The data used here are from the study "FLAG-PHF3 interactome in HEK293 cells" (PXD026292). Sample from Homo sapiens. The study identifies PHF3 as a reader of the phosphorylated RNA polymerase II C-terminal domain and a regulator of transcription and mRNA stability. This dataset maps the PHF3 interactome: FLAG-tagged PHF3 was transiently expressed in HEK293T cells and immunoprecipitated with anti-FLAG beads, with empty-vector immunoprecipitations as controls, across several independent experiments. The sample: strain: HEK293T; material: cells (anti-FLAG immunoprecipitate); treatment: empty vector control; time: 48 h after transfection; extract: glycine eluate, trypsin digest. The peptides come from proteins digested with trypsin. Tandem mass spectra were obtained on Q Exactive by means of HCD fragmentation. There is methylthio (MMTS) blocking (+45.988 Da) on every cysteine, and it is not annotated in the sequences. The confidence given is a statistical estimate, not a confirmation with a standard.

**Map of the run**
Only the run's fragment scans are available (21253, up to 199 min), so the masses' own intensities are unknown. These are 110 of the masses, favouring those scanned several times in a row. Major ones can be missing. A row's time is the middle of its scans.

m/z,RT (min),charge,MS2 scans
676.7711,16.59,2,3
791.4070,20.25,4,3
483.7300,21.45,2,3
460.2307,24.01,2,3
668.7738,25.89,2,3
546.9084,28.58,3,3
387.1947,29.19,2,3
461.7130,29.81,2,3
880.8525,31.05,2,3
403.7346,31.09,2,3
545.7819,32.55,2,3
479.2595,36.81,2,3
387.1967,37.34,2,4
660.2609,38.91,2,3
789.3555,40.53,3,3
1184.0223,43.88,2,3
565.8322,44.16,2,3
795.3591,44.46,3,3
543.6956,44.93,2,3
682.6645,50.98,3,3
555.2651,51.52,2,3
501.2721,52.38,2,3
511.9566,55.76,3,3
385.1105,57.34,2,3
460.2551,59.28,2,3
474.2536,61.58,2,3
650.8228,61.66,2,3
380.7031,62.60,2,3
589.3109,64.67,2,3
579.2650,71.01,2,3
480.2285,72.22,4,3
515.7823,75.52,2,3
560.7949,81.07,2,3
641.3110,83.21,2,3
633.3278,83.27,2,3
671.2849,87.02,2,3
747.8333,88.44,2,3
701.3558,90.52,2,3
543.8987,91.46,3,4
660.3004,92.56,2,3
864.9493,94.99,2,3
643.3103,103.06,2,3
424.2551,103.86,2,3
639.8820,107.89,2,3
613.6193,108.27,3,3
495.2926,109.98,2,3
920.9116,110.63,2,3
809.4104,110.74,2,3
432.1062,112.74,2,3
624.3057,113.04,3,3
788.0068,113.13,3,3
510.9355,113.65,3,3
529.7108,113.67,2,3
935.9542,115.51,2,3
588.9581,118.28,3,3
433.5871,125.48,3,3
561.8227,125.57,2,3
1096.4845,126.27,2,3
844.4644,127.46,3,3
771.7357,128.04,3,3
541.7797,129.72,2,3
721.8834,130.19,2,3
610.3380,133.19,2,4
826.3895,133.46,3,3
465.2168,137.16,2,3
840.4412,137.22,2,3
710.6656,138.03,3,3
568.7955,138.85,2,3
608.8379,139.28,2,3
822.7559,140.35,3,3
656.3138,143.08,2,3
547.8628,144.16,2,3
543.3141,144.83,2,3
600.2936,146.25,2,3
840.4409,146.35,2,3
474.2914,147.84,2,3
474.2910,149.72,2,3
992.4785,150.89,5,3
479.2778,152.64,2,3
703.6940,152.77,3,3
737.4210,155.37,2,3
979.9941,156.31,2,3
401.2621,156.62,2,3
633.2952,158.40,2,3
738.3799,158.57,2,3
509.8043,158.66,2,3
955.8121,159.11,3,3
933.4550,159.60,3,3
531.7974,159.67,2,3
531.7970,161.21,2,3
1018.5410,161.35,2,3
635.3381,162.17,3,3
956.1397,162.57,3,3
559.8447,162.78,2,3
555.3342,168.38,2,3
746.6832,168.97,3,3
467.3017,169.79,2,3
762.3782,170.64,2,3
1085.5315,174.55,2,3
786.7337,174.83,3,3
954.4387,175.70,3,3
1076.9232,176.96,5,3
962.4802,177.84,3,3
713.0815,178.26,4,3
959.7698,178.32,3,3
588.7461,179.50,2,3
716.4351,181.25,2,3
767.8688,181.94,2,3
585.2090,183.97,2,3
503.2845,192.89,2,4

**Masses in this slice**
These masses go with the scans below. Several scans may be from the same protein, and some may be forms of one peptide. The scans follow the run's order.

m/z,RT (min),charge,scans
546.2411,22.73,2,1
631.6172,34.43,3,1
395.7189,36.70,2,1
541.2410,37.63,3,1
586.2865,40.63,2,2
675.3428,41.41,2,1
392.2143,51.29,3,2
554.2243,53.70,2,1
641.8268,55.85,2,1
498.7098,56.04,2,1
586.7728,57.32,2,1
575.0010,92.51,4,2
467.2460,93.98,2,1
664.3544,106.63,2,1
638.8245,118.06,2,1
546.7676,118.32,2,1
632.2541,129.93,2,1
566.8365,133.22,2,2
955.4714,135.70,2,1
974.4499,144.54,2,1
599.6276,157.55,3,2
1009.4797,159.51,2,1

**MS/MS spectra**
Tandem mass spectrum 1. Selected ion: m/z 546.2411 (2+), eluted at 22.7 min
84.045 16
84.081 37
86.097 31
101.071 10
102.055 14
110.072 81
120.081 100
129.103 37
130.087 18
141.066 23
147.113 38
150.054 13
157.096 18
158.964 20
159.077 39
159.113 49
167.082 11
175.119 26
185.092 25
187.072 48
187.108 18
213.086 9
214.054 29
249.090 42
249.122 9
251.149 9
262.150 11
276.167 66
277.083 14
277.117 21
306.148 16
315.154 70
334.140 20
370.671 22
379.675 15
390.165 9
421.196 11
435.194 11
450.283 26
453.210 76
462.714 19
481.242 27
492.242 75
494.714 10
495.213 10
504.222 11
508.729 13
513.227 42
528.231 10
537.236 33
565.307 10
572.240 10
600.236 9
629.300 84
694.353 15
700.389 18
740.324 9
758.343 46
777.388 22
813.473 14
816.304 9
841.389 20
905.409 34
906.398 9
Hits: {"GEFEHSETR": "99%"}
Source protein: RNA-binding protein 6 (RBM6, P78332)
Fragment ions: 120.081 immonium F; 629.300 y5; 110.072 immonium H; 453.210 y7++; 492.242 y4; 315.154 y5++; 276.167 y2; 187.072 b2; 758.343 y6; 159.077 a2; 905.409 y7; 537.236 precursor-H2O++; 175.119 y1; 370.671 y6-H2O++; 277.117 int(EF); 334.140 b3; 306.148 a3; 84.045 immonium E-H2O; 379.675 y6++; 102.055 immonium E; 508.729 y8-H2O++; 249.122 int(EF-CO); 600.236 b5

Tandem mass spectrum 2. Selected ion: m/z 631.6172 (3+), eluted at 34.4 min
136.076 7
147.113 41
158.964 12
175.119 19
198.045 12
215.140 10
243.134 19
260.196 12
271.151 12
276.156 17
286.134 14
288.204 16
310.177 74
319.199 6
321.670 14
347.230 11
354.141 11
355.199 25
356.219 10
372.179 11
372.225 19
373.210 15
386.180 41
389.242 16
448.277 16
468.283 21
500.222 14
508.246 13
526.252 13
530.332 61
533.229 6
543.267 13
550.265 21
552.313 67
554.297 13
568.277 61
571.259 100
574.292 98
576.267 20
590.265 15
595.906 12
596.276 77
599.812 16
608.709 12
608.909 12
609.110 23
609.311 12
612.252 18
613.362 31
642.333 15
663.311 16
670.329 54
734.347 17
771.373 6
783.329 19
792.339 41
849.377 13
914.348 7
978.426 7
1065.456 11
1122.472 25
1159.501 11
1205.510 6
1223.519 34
Hits: {"NRN(+0.98)NAVTGSEDAHTDYK": "85%", "NRNN(+0.98)AVTGSEDAHTDYK": "10%"}
Source protein: UDP-N-acetylglucosamine transferase subunit ALG13 (ALG13, Q9NP73)
Fragment ions (best match): 571.259 b5; 310.177 y2; 670.329 b6; 792.339 b15++; 147.113 y1; 386.180 b3; 1223.519 y11; 1122.472 y10; 783.329 b15-H2O++; 734.347 y6; 663.311 y5; 642.333 a6; 286.134 b5++; 500.222 b4; 526.252 y4; 849.377 y7; 543.267 a5; 508.246 y4-H2O; 271.151 b2; 1065.456 y9; 1159.501 b11; 354.141 int(HTD); 978.426 y8; 136.076 immonium Y; 1205.510 y11-H2O; 533.229 y9++; 771.373 b7

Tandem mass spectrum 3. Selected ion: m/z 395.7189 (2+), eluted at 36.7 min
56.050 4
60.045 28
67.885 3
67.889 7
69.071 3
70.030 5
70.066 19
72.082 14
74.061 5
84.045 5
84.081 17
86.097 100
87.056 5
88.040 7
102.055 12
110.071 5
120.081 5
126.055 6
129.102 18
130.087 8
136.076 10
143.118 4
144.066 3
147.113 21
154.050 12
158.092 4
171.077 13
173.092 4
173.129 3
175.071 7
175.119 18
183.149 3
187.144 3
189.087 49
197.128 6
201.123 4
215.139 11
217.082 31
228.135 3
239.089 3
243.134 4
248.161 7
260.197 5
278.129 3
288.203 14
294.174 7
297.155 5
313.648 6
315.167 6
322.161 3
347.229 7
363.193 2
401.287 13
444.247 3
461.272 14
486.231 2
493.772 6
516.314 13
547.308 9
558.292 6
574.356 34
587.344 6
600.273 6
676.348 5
Hits: {"SEINSLK": "99%"}
Source protein: Peroxisomal membrane protein PEX14 (PEX14, O75381) (or a close relative)
Fragment ions: 86.097 immonium L/I; 189.087 a2; 574.356 y5; 217.082 b2; 60.045 a1; 147.113 y1; 129.102 y1-H2O; 84.081 immonium K-NH3; 461.272 y4; 102.055 immonium E; 215.139 int(EI-CO); 130.087 y1-NH3; 347.229 y3; 315.167 int(INS); 87.056 immonium N; 260.197 y2; 297.155 int(INS-H2O); 84.045 immonium E-H2O; 201.123 int(SL); 243.134 int(EI); 173.129 int(SL-CO); 444.247 y4-NH3; 228.135 int(IN)

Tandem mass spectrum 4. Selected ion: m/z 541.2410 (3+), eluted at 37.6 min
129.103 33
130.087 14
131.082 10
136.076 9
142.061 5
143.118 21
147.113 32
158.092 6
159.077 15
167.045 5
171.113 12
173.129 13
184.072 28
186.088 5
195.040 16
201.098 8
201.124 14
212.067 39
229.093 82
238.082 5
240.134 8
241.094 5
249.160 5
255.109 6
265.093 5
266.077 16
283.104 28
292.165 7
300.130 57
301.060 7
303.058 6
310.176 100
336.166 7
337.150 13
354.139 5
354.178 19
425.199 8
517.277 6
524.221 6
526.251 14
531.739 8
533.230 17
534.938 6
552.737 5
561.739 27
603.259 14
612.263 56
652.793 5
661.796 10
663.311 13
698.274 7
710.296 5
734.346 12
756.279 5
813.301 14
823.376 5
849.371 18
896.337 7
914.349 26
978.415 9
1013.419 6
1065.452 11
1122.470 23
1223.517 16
Relative to scan 2, the neutral mass is about 271.13 Da lighter. Recurring here: scan 2's y5, y6, y7, y8, y9, y9++, y10 and y11. Shifted by that mass: scan 2's b4 to 229.093 (b2 here), b5 to 300.130 (b3 here).
Hits: {"NNAVTGSEDAHTDYK": "99%"}
Source protein: UDP-N-acetylglucosamine transferase subunit ALG13 (ALG13, Q9NP73)
Fragment ions: 310.176 y2; 229.093 b2; 300.130 b3; 612.263 y11++; 212.067 b2-NH3; 129.103 y1-H2O; 147.113 y1; 283.104 b3-NH3; 561.739 y10++; 1122.470 y10; 143.118 int(AV-CO); 849.371 y7; 533.230 y9++; 1223.517 y11; 159.077 int(TG); 526.251 y4; 201.124 int(VT); 603.259 y11-H2O++; 130.087 y1-NH3; 173.129 int(VT-CO); 663.311 y5; 734.346 y6; 171.113 int(AV); 1065.452 y9; 131.082 int(TG-CO); 661.796 y12++; 136.076 immonium Y; 978.415 y8; 201.098 a2; 425.199 y3; 292.165 y2-H2O; 524.221 y9-H2O++; 158.092 int(NA-CO); 354.139 int(HTD); 552.737 y10-H2O++; 186.088 int(NA); 652.793 y12-H2O++

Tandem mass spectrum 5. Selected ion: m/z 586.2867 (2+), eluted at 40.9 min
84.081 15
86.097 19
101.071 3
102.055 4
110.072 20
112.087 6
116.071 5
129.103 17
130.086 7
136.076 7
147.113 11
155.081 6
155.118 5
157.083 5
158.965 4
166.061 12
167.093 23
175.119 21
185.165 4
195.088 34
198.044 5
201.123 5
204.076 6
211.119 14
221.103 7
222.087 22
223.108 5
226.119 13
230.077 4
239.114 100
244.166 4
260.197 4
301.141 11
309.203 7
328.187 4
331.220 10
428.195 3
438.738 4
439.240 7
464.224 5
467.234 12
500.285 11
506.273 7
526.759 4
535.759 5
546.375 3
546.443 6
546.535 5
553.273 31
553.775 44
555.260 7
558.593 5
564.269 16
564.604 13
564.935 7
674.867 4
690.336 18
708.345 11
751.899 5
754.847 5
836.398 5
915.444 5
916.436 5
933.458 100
Hits: {"THPQW(+15.99)YPAR": "90%"}
Source protein: Very-long-chain enoyl-CoA reductase (TECR, Q9NZ01)
Fragment ions: 239.114 b2; 933.458 y7; 175.119 y1; 110.072 immonium H; 211.119 a2; 467.234 y7++; 708.345 y5; 136.076 immonium Y; 506.273 y4; 221.103 b2-H2O; 112.087 immonium R-NH3; 836.398 y6; 916.436 y7-NH3; 535.759 y8++; 464.224 b4; 428.195 int(PQW(+15.99)); 101.071 immonium Q

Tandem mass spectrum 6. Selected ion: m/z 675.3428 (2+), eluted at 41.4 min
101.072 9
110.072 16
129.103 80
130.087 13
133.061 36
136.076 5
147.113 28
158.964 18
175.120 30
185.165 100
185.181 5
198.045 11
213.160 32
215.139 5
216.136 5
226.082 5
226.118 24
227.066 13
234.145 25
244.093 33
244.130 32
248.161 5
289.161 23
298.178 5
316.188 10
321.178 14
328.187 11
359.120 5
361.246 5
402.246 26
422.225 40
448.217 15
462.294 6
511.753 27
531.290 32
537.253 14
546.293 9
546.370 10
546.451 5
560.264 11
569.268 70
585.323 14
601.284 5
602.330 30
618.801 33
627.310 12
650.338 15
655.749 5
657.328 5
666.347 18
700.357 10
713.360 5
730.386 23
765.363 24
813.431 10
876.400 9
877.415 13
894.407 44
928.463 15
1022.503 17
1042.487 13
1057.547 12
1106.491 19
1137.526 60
Hits: {"LVDKEDIDTSSK": "99%"}
Source protein: RNA-binding protein 6 (RBM6, P78332)
Fragment ions: 185.165 a2; 129.103 y1-H2O; 569.268 y10++; 1137.526 y10; 894.407 y8; 422.225 y4; 618.801 y11++; 244.130 int(DK); 213.160 b2; 147.113 y1; 511.753 y9++; 234.145 y2; 765.363 y7; 1022.503 y9; 928.463 b8; 650.338 y6; 537.253 y5; 585.323 b5; 321.178 y3; 130.087 y1-NH3; 328.187 b3; 560.264 y10-H2O++; 813.431 b7; 700.357 b6; 876.400 y8-H2O; 216.136 y2-H2O
Looks chimeric with: DQDNM(+15.99)QAELNR, charge 2, m/z 675.29; its peaks: 175.120 y1; 244.093 b2; 289.161 y2; 359.120 b3; 402.246 y3; 531.290 y4; 602.330 y5; 730.386 y6; 877.415 y7; 1106.491 y9

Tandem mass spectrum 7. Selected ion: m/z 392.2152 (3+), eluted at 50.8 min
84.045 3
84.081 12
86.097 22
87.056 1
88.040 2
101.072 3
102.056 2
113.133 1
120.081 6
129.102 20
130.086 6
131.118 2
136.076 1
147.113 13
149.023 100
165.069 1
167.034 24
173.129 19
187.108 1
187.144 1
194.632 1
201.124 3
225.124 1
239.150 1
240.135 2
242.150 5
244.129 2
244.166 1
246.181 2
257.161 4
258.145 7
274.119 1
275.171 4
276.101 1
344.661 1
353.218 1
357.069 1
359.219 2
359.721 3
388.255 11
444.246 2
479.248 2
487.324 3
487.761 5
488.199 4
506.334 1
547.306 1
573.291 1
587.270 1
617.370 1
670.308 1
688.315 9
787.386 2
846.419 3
Hits: {"SLKDEDVLQK": "99%"}
Source protein: Very-long-chain enoyl-CoA reductase (TECR, Q9NZ01)
Fragment ions: 86.097 immonium L/I; 129.102 y1-H2O; 173.129 a2; 147.113 y1; 84.081 immonium K-NH3; 388.255 y3; 688.315 b6; 258.145 y2-NH3; 130.086 y1-NH3; 487.761 y8++; 488.199 int(KDED); 275.171 y2; 257.161 y2-H2O; 84.045 immonium E-H2O; 201.124 b2; 846.419 y7; 101.072 immonium Q; 487.324 y4; 479.248 y8-NH3++; 88.040 immonium D; 444.246 b4; 102.056 immonium E; 787.386 b7; 670.308 b6-H2O; 344.661 b6++; 244.166 y4++; 573.291 b5; 194.632 y3++

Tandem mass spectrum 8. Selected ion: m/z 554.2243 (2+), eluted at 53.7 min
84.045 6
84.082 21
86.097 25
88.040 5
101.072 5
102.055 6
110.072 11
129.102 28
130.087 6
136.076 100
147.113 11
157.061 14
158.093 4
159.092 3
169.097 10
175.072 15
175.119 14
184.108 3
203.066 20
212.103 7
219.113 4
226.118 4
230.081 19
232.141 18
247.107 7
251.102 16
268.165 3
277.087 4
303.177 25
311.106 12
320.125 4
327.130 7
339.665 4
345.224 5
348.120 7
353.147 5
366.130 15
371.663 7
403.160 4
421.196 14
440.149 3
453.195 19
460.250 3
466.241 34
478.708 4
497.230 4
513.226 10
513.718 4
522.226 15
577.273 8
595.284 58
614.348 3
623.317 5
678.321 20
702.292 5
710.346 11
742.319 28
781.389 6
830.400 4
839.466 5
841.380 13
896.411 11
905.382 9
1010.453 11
Hits: {"SDYM(+15.99)EYAGR": "99%"}
Source protein: UDP-N-acetylglucosamine transferase subunit ALG13 (ALG13, Q9NP73)
Fragment ions: 136.076 immonium Y; 595.284 y5; 466.241 y4; 742.319 y6; 303.177 y3; 678.321 y6-CH4SO; 203.066 b2; 453.195 y7++; 232.141 y2; 366.130 b3; 175.072 a2; 522.226 precursor-CH4SO++; 421.196 y7-CH4SO++; 175.119 y1; 841.380 y7-CH4SO; 311.106 int(YM(+15.99)); 905.382 y7; 577.273 y5-H2O; 371.663 y6++; 348.120 b3-H2O; 102.055 immonium E; 84.045 immonium E-H2O; 88.040 immonium D; 339.665 y6-CH4SO++; 277.087 int(M(+15.99)E); 158.093 y1-NH3; 440.149 int(YM(+15.99)E)

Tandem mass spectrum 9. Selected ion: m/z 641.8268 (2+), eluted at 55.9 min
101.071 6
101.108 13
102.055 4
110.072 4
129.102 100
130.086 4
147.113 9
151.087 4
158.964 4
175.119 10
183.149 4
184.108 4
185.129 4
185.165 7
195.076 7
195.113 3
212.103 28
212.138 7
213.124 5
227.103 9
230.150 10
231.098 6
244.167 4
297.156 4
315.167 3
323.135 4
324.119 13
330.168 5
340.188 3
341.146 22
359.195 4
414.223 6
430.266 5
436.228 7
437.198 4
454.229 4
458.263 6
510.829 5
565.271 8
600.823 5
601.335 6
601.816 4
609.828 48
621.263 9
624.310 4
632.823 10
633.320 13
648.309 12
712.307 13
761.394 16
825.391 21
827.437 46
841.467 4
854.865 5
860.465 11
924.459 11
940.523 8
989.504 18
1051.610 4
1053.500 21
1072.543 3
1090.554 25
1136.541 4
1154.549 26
Hits: {"KTEVLM(+15.99)ENFR": "99%"}
Source protein: RuvB-like 1 (RUVBL1, Q9Y265)
Fragment ions: 609.828 precursor-CH4SO++; 1154.549 y9; 1090.554 y9-CH4SO; 1053.500 y8; 825.391 y6; 989.504 y8-CH4SO; 761.394 y6-CH4SO; 101.108 a1; 712.307 y5; 633.320 precursor-H2O++ M+1; 648.309 y5-CH4SO; 924.459 y7; 860.465 y7-CH4SO; 230.150 b2; 175.119 y1; 632.823 precursor-H2O++; 565.271 y4; 436.228 y3; 212.138 b2-H2O; 458.263 b4; 213.124 b2-NH3; 430.266 a4; 330.168 int(TEV); 359.195 b3; 1136.541 y9-H2O; 102.055 immonium E

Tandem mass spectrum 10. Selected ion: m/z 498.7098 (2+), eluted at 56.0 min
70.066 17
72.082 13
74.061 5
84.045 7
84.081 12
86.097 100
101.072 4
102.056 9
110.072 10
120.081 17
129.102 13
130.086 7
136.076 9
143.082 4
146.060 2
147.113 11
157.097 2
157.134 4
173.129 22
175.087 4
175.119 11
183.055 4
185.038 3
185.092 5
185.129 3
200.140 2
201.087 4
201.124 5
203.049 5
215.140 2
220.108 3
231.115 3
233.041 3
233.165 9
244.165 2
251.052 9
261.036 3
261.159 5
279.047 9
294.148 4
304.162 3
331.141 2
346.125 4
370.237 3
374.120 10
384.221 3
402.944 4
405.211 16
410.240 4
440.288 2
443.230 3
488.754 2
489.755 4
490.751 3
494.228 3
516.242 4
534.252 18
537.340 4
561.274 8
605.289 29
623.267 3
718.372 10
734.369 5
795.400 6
Hits: {"ECLAETER": "99%"}
Source protein: Cyclin-dependent kinase 2-associated protein 1 (CDK2AP1, O14519) (or a close relative)
Fragment ions: 86.097 immonium L/I; 605.289 y5; 534.252 y4; 405.211 y3; 175.119 y1; 374.120 b3-H2O; 718.372 y6; 279.047 b2; 251.052 a2; 102.056 a1; 84.045 immonium E-H2O; 74.061 immonium T; 516.242 y4-H2O; 201.087 int(AE); 157.134 int(LA-CO); 304.162 y2; 185.129 int(LA); 261.036 b2-H2O

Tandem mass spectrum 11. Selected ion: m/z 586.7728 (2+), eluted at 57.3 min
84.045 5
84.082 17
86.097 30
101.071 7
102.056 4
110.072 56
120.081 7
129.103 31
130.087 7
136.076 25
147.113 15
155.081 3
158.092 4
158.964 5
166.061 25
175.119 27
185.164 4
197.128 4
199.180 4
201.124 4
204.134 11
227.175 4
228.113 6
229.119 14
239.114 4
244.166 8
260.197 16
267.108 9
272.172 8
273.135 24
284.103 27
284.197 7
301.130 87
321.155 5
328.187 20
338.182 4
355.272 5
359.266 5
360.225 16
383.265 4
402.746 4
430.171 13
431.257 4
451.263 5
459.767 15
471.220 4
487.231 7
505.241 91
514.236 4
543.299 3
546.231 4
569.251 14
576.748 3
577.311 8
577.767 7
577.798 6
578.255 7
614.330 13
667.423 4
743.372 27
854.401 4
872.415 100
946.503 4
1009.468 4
Hits: {"YHEEYLYR": "99%"}
Source protein: UDP-N-acetylglucosamine transferase subunit ALG13 (ALG13, Q9NP73)
Fragment ions: 872.415 y6; 505.241 y7++; 301.130 b2; 110.072 immonium H; 86.097 immonium L/I; 743.372 y5; 175.119 y1; 136.076 immonium Y; 273.135 a2; 430.171 b3; 614.330 y4; 267.108 int(HE); 578.255 precursor-NH3++; 577.767 precursor-H2O++; 321.155 y2-NH3; 84.045 immonium E-H2O; 451.263 y3; 239.114 int(HE-CO); 102.056 immonium E; 1009.468 y7; 338.182 y2; 854.401 y6-H2O; 158.092 y1-NH3

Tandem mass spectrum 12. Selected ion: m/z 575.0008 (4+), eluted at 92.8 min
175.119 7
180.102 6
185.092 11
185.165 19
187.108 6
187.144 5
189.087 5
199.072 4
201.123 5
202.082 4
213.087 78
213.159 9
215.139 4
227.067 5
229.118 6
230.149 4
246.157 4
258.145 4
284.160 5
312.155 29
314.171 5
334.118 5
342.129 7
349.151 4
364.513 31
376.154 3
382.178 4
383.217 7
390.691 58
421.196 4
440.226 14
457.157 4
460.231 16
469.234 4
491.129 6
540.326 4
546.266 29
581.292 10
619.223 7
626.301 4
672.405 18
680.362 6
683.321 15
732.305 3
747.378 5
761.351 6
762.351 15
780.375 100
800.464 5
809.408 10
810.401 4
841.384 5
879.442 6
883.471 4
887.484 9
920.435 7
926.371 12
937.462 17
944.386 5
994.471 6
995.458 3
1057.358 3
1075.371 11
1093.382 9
Hits: {"EDETKPEDCIPDVPGNEHAR": "99%"}
Source protein: Retinitis pigmentosa 9 protein (RP9, Q8TA86)
Fragment ions: 780.375 y7; 213.087 int(PD); 390.691 y7++; 364.513 y10+++; 312.155 int(PDV); 546.266 y10++; 683.321 y6; 440.226 y8++; 926.371 b8-H2O; 1075.371 b9-H2O; 185.092 int(PD-CO); 1093.382 b9; 175.119 y1; 383.217 y3; 342.129 int(PED); 994.471 y9; 879.442 y8; 491.129 int(PEDC); 227.067 b2-H2O; 944.386 b8; 457.157 b4-H2O; 382.178 y7-NH3++; 626.301 y5; 246.157 y2; 230.149 int(TK)

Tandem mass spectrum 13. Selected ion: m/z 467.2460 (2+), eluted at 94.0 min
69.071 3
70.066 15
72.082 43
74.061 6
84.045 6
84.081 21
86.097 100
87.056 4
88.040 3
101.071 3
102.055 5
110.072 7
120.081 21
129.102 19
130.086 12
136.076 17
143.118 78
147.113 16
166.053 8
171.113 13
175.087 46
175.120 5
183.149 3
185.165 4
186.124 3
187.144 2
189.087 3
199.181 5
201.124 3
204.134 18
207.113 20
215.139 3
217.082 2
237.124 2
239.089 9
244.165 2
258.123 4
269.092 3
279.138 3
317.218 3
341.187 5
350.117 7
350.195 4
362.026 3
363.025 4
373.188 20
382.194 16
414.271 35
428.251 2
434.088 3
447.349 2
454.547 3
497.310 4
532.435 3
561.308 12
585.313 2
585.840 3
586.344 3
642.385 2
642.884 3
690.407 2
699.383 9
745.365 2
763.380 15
Hits: {"GLW(+15.99)M(+15.99)PLGK": "90%"}
Source protein: Retinitis pigmentosa 9 protein (RP9, Q8TA86)
Fragment ions: 86.097 immonium L/I; 143.118 a2; 414.271 y4; 84.081 immonium K-NH3; 373.188 b3; 129.102 y1-H2O; 204.134 y2; 382.194 y6++; 147.113 y1; 763.380 y6; 70.066 immonium P; 171.113 b2; 130.086 y1-NH3; 561.308 y5; 699.383 y6-CH4SO; 350.117 int(W(+15.99)M(+15.99)); 497.310 y5-CH4SO; 350.195 y6-CH4SO++; 317.218 y3; 186.124 y2-H2O

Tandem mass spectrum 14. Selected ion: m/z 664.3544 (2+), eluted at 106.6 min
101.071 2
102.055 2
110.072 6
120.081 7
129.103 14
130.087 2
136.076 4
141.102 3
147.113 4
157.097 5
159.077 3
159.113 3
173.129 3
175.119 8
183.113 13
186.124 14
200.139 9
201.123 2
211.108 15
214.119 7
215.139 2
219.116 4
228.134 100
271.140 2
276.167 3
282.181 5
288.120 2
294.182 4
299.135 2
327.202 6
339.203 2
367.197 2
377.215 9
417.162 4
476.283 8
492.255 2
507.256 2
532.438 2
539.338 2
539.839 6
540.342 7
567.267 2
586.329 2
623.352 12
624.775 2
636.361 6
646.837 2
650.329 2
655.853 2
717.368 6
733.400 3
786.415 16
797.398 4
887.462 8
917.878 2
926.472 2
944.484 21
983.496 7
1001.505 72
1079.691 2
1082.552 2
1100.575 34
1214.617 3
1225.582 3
Hits: {"LNVGGTYFVTTR": "99%"}
Source protein: BTB/POZ domain-containing protein KCTD2 (KCTD2, Q14681)
Fragment ions: 228.134 b2; 1001.505 y9; 1100.575 y10; 944.484 y8; 786.415 y6; 211.108 b2-NH3; 186.124 int(NV-CO); 129.103 int(VG-CO); 183.113 int(VT-H2O); 623.352 y5; 200.139 a2; 377.215 y3; 175.119 y1; 887.462 y7; 476.283 y4; 214.119 int(NV); 120.081 immonium F; 983.496 y9-H2O; 327.202 b3; 157.097 int(VG); 136.076 immonium Y; 159.077 int(GT); 1214.617 y11; 276.167 y2; 173.129 int(VT-CO); 271.140 int(NVG); 201.123 int(VT); 926.472 y8-H2O; 492.255 y9-H2O++; 367.197 b4-NH3

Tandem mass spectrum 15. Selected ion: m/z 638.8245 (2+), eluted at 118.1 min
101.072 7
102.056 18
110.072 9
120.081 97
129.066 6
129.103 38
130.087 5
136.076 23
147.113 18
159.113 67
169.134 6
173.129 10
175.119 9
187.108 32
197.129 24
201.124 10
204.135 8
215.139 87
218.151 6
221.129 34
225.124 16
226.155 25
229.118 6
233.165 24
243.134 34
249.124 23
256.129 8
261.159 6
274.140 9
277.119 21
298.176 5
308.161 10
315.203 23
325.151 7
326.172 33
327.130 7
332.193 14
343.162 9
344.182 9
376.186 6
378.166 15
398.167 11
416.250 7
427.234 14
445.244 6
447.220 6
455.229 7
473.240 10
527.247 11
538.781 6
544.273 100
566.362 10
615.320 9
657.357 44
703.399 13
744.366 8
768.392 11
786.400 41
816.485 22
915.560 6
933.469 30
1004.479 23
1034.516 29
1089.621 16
Hits: {"EITFELPDNAK": "50%", "ELTFELPDNAK": "50%"}
Source protein: Isoform 2 of TIR domain-containing adapter molecule 2 (TICAM2, Q86XR7-2) (or a close relative)
Fragment ions (best match): 544.273 y5; 120.081 immonium F; 215.139 a2; 657.357 y6; 786.400 y7; 129.103 y1-H2O; 221.129 int(TF-CO); 243.134 b2; 326.172 b3-H2O; 933.469 y8; 1034.516 y9; 249.124 int(TF); 277.119 int(FE); 147.113 y1; 102.056 a1; 225.124 b2-H2O; 378.166 int(TFE); 332.193 y3; 398.167 int(PDNA); 768.392 y7-H2O; 527.247 y5-NH3; 201.124 y2-NH3; 473.240 b4-H2O; 344.182 b3; 327.130 int(PDN); 447.220 y4; 218.151 y2; 130.087 y1-NH3

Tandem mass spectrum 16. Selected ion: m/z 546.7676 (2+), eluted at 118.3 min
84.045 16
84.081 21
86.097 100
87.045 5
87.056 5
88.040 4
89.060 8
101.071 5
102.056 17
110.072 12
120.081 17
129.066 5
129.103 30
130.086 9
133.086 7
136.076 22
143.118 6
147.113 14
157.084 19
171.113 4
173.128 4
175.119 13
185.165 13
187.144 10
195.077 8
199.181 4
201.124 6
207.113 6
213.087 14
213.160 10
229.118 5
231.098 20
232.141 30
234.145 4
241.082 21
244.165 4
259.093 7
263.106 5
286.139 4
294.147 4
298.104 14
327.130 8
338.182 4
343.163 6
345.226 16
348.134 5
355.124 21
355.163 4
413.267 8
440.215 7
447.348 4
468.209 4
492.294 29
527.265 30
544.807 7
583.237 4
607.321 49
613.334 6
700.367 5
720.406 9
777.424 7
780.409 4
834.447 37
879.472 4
Hits: {"EEGGLDFLGR": "99%"}
Source protein: RNA-binding protein 6 (RBM6, P78332)
Fragment ions: 86.097 immonium L/I; 607.321 y5; 834.447 y8; 232.141 y2; 492.294 y4; 241.082 b2-H2O; 355.124 b4-H2O; 231.098 a2; 120.081 immonium F; 102.056 a1; 84.045 immonium E-H2O; 345.226 y3; 298.104 b3-H2O; 175.119 y1; 720.406 y6; 777.424 y7; 259.093 b2; 343.163 int(GGLD); 201.124 int(LD-CO); 143.118 int(GL-CO); 229.118 int(LD); 468.209 b5-H2O; 583.237 b6-H2O; 171.113 int(GL); 88.040 immonium D; 286.139 int(GLD)

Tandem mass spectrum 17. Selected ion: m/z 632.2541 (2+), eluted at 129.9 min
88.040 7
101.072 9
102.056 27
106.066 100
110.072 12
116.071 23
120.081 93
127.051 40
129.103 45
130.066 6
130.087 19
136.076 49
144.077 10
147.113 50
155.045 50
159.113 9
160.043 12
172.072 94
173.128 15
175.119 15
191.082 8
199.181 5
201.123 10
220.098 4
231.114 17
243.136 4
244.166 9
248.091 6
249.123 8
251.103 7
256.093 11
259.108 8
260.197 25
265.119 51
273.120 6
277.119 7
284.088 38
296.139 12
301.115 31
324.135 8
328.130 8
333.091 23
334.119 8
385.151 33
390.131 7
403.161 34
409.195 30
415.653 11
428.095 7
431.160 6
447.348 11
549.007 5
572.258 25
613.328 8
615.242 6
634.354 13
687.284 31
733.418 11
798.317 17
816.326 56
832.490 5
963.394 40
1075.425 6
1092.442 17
Hits: {"GNEFEDYCLK": "99%"}
Source protein: Probable ATP-dependent RNA helicase DDX6 (DDX6, P26196)
Fragment ions: 172.072 b2; 120.081 immonium F; 816.326 y6; 155.045 b2-NH3; 147.113 y1; 136.076 immonium Y; 129.103 y1-H2O; 963.394 y7; 284.088 b3-NH3; 687.284 y5; 301.115 b3; 409.195 y3; 102.056 immonium E; 260.197 y2; 572.258 y4; 130.087 y1-NH3; 798.317 y6-H2O; 1092.442 y8; 144.077 a2; 259.108 int(EF-H2O); 249.123 int(EF-CO); 277.119 int(EF); 88.040 immonium D; 428.095 int(DYC); 431.160 b4-NH3; 273.120 a3

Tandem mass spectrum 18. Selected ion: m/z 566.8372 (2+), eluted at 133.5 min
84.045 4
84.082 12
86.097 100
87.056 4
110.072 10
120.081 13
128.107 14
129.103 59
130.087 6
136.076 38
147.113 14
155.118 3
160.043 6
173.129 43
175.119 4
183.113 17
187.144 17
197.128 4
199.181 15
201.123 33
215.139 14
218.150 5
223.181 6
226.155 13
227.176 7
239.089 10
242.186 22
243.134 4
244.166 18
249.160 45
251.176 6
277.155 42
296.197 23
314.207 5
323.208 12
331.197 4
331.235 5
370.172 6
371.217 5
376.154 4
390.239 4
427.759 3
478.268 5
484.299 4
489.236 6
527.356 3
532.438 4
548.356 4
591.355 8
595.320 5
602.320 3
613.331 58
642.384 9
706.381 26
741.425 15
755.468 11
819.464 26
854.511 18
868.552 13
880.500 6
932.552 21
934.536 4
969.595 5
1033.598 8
Hits: {"VTLLDLM(+15.99)IAK": "99%"}
Source protein: Ataxin-10 (ATXN10, Q9UBB4)
Fragment ions: 86.097 immonium L/I; 129.103 y1-H2O; 173.129 a2; 201.123 b2; 819.464 y7; 706.381 y6; 296.197 b3-H2O; 932.552 y8; 183.113 b2-H2O; 147.113 y1; 868.552 y8-CH4SO; 84.082 immonium K-NH3; 755.468 y7-CH4SO; 642.384 y6-CH4SO; 591.355 y5; 1033.598 y9; 130.087 y1-NH3; 489.236 int(LDLM(+15.99)); 218.150 y2; 478.268 y4; 314.207 b3; 969.595 y9-CH4SO; 331.235 y3; 376.154 int(DLM(+15.99)); 527.356 y5-CH4SO

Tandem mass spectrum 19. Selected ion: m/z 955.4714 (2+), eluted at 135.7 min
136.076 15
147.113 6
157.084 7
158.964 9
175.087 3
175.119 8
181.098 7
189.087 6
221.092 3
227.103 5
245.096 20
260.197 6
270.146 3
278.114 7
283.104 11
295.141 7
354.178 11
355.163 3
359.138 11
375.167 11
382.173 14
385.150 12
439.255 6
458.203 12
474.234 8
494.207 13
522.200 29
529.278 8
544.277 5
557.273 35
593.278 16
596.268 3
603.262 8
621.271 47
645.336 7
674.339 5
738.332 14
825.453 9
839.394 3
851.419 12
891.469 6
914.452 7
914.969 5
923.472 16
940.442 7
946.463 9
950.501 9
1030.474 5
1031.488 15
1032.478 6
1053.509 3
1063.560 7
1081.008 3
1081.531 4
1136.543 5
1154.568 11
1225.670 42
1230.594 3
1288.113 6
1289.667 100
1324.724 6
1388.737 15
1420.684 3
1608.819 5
Hits: {"M(+15.99)PGGYVPEIVISEM(+15.99)DIK": "99%"}
Source protein: UDP-N-acetylglucosamine transferase subunit ALG13 (ALG13, Q9NP73)
Fragment ions: 1289.667 y11; 621.271 b6; 1225.670 y11-CH4SO; 557.273 b6-CH4SO; 522.200 b5; 245.096 b2; 923.472 precursor-CH4SO++; 593.278 a6; 1388.737 y12; 136.076 immonium Y; 738.332 y6; 494.207 a5; 458.203 b5-CH4SO; 851.419 y7; 375.167 int(PGGY); 359.138 b4; 946.463 precursor-H2O++; 603.262 b6-H2O; 474.234 int(PGGYV); 181.098 b2-CH4SO; 645.336 y11++; 278.114 int(GGY); 295.141 b4-CH4SO; 260.197 y2; 147.113 y1; 439.255 int(VPEI); 1608.819 y14; 674.339 y6-CH4SO; 227.103 int(PE); 221.092 int(GY)

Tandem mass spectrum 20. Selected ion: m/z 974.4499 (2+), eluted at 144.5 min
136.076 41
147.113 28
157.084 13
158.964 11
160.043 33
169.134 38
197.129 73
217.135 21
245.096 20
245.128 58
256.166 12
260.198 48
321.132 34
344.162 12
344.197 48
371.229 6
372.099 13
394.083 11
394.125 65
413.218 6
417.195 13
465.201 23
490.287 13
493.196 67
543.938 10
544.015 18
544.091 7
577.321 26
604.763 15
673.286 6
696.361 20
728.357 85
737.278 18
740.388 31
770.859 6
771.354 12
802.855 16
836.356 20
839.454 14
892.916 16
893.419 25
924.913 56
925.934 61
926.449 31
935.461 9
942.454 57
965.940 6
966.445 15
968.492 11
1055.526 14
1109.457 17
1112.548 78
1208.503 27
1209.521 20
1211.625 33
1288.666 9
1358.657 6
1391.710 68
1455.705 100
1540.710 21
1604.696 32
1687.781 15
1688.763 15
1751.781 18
Hits: {"VPFCPM(+15.99)VGSEVYSTEIK": "99%"}
Source protein: RuvB-like 1 (RUVBL1, Q9Y265)
Fragment ions: 1455.705 y13; 728.357 y13++; 1112.548 y10; 197.129 b2; 1391.710 y13-CH4SO; 493.196 b4; 394.125 int(PFC); 245.128 int(PF); 942.454 precursor-CH4SO++; 924.913 y16++; 344.197 b3; 260.198 y2; 136.076 immonium Y; 169.134 a2; 1211.625 y11; 1604.696 y14; 740.388 y6; 147.113 y1; 1208.503 b11; 577.321 y5; 893.419 y16-CH4SO++ M+1; 465.201 a4; 1540.710 y14-CH4SO; 217.135 int(PF-CO); 245.096 int(PM(+15.99)); 696.361 y13-CH4SO++; 836.356 b7; 737.278 b6; 1751.781 y15; 1109.457 b10; 802.855 y14++; 892.916 y16-CH4SO++; 1687.781 y15-CH4SO; 1055.526 y9; 839.454 y7; 490.287 y4; 344.162 int(PM(+15.99)V); 968.492 y8; 371.229 y3-H2O; 673.286 b6-CH4SO; 770.859 y14-CH4SO++; 1358.657 y12; 965.940 precursor-NH3++

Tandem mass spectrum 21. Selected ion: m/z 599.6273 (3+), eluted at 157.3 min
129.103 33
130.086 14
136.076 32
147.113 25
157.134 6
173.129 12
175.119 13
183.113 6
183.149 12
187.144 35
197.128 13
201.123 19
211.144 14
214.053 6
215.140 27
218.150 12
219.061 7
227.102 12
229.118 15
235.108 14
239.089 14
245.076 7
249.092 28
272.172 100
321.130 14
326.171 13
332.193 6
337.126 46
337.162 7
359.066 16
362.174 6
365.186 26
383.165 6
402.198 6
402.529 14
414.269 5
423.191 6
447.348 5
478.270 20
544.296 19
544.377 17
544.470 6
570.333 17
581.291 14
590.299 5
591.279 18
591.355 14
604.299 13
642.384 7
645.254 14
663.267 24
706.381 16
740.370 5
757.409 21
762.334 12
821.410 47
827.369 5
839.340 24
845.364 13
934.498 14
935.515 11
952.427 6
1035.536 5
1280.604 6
Hits: {"M(+15.99)TLADDVTLDDLIM(+15.99)AK": "99%"}
Source protein: 26S proteasome regulatory subunit 4 (PSMC1, P62191)
Fragment ions: 821.410 y7; 129.103 y1-H2O; 249.092 b2; 365.186 y3; 147.113 y1; 663.267 b6; 757.409 y7-CH4SO; 478.270 y4; 201.123 y2-NH3; 706.381 y6; 130.086 y1-NH3; 645.254 b6-H2O; 934.498 y8; 591.355 y5; 845.364 b8-H2O; 762.334 b7; 218.150 y2; 642.384 y6-CH4SO; 362.174 b3; 402.198 y7-H2O++; 1035.536 y9; 414.269 y4-CH4SO

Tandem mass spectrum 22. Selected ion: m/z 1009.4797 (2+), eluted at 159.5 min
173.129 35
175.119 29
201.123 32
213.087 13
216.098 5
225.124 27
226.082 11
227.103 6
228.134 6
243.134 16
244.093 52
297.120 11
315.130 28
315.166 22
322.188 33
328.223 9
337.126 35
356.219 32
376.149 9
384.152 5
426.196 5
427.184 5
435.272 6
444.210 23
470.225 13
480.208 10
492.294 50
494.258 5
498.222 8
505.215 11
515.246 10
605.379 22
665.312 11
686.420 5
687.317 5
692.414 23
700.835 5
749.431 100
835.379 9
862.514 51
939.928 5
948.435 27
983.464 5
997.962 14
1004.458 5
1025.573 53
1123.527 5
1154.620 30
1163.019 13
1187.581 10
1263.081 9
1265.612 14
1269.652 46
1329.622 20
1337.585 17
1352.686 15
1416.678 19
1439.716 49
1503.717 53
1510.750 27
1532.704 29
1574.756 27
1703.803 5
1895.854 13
Hits: {"SLNEASM(+15.99)DEYLGSLGLFR": "99%"}
Source protein: UDP-N-acetylglucosamine transferase subunit ALG13 (ALG13, Q9NP73)
Fragment ions: 749.431 y7; 1503.717 y13; 1025.573 y9; 244.093 int(NE); 862.514 y8; 492.294 y4; 1439.716 y13-CH4SO; 1269.652 y11; 173.129 a2; 322.188 y2; 201.123 b2; 1154.620 y10; 175.119 y1; 315.130 int(NEA); 1510.750 y14-CH4SO; 1574.756 y14; 692.414 y6; 444.210 b4; 605.379 y5; 315.166 b3; 1416.678 y12; 1352.686 y12-CH4SO; 226.082 int(NE-H2O); 297.120 int(NEA-H2O); 515.246 b5; 498.222 b5-NH3; 228.134 int(LN); 435.272 y3; 1703.803 y15; 427.184 b4-NH3; 216.098 int(NE-CO); 426.196 b4-H2O

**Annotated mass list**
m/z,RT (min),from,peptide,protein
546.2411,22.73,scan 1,GEFEHSETR,RBM6
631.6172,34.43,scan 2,NRN(+0.98)NAVTGSEDAHTDYK (site uncertain),ALG13
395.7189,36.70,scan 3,SEINSLK,PEX14 (or a close relative)
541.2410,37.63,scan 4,NNAVTGSEDAHTDYK,ALG13
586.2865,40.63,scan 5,THPQW(+15.99)YPAR,TECR
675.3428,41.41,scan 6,LVDKEDIDTSSK,RBM6
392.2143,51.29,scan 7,SLKDEDVLQK,TECR
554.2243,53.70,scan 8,SDYM(+15.99)EYAGR,ALG13
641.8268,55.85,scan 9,KTEVLM(+15.99)ENFR,RUVBL1
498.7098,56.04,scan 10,ECLAETER,CDK2AP1 (or a close relative)
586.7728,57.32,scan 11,YHEEYLYR,ALG13
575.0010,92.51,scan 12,EDETKPEDCIPDVPGNEHAR,RP9
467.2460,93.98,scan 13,GLW(+15.99)M(+15.99)PLGK,RP9
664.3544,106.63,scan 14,LNVGGTYFVTTR,KCTD2
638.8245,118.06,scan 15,EITFELPDNAK (I or L uncertain),TICAM2 (or a close relative)
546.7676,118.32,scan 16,EEGGLDFLGR,RBM6
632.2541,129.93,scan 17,GNEFEDYCLK,DDX6
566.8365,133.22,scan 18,VTLLDLM(+15.99)IAK,ATXN10
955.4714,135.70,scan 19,M(+15.99)PGGYVPEIVISEM(+15.99)DIK,ALG13
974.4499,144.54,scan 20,VPFCPM(+15.99)VGSEVYSTEIK,RUVBL1
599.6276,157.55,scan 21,M(+15.99)TLADDVTLDDLIM(+15.99)AK,PSMC1
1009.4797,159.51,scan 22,SLNEASM(+15.99)DEYLGSLGLFR,ALG13

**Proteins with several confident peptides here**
- Scans 1, 6 and 16: 3 peptides of RNA-binding protein 6 (RBM6, P78332). These scans cover residues 332-340, 387-396 and 1043-1054 of its 1123 residues.
- Scans 2, 4, 8, 11, 19 and 22: 6 peptides of UDP-N-acetylglucosamine transferase subunit ALG13 (ALG13, Q9NP73). These scans cover residues 216-233, 395-411, 483-491, 568-584 and 792-799 of its 1137 residues.
- Scans 5 and 7: 2 peptides of Very-long-chain enoyl-CoA reductase (TECR, Q9NZ01). These scans cover residues 39-47 and 58-67 of its 308 residues.
- Scans 9 and 20: 2 peptides of RuvB-like 1 (RUVBL1, Q9Y265). These scans cover residues 91-117 of its 456 residues.
- Scans 12 and 13: 2 peptides of Retinitis pigmentosa 9 protein (RP9, Q8TA86). These scans cover residues 62-81 and 91-98 of its 221 residues.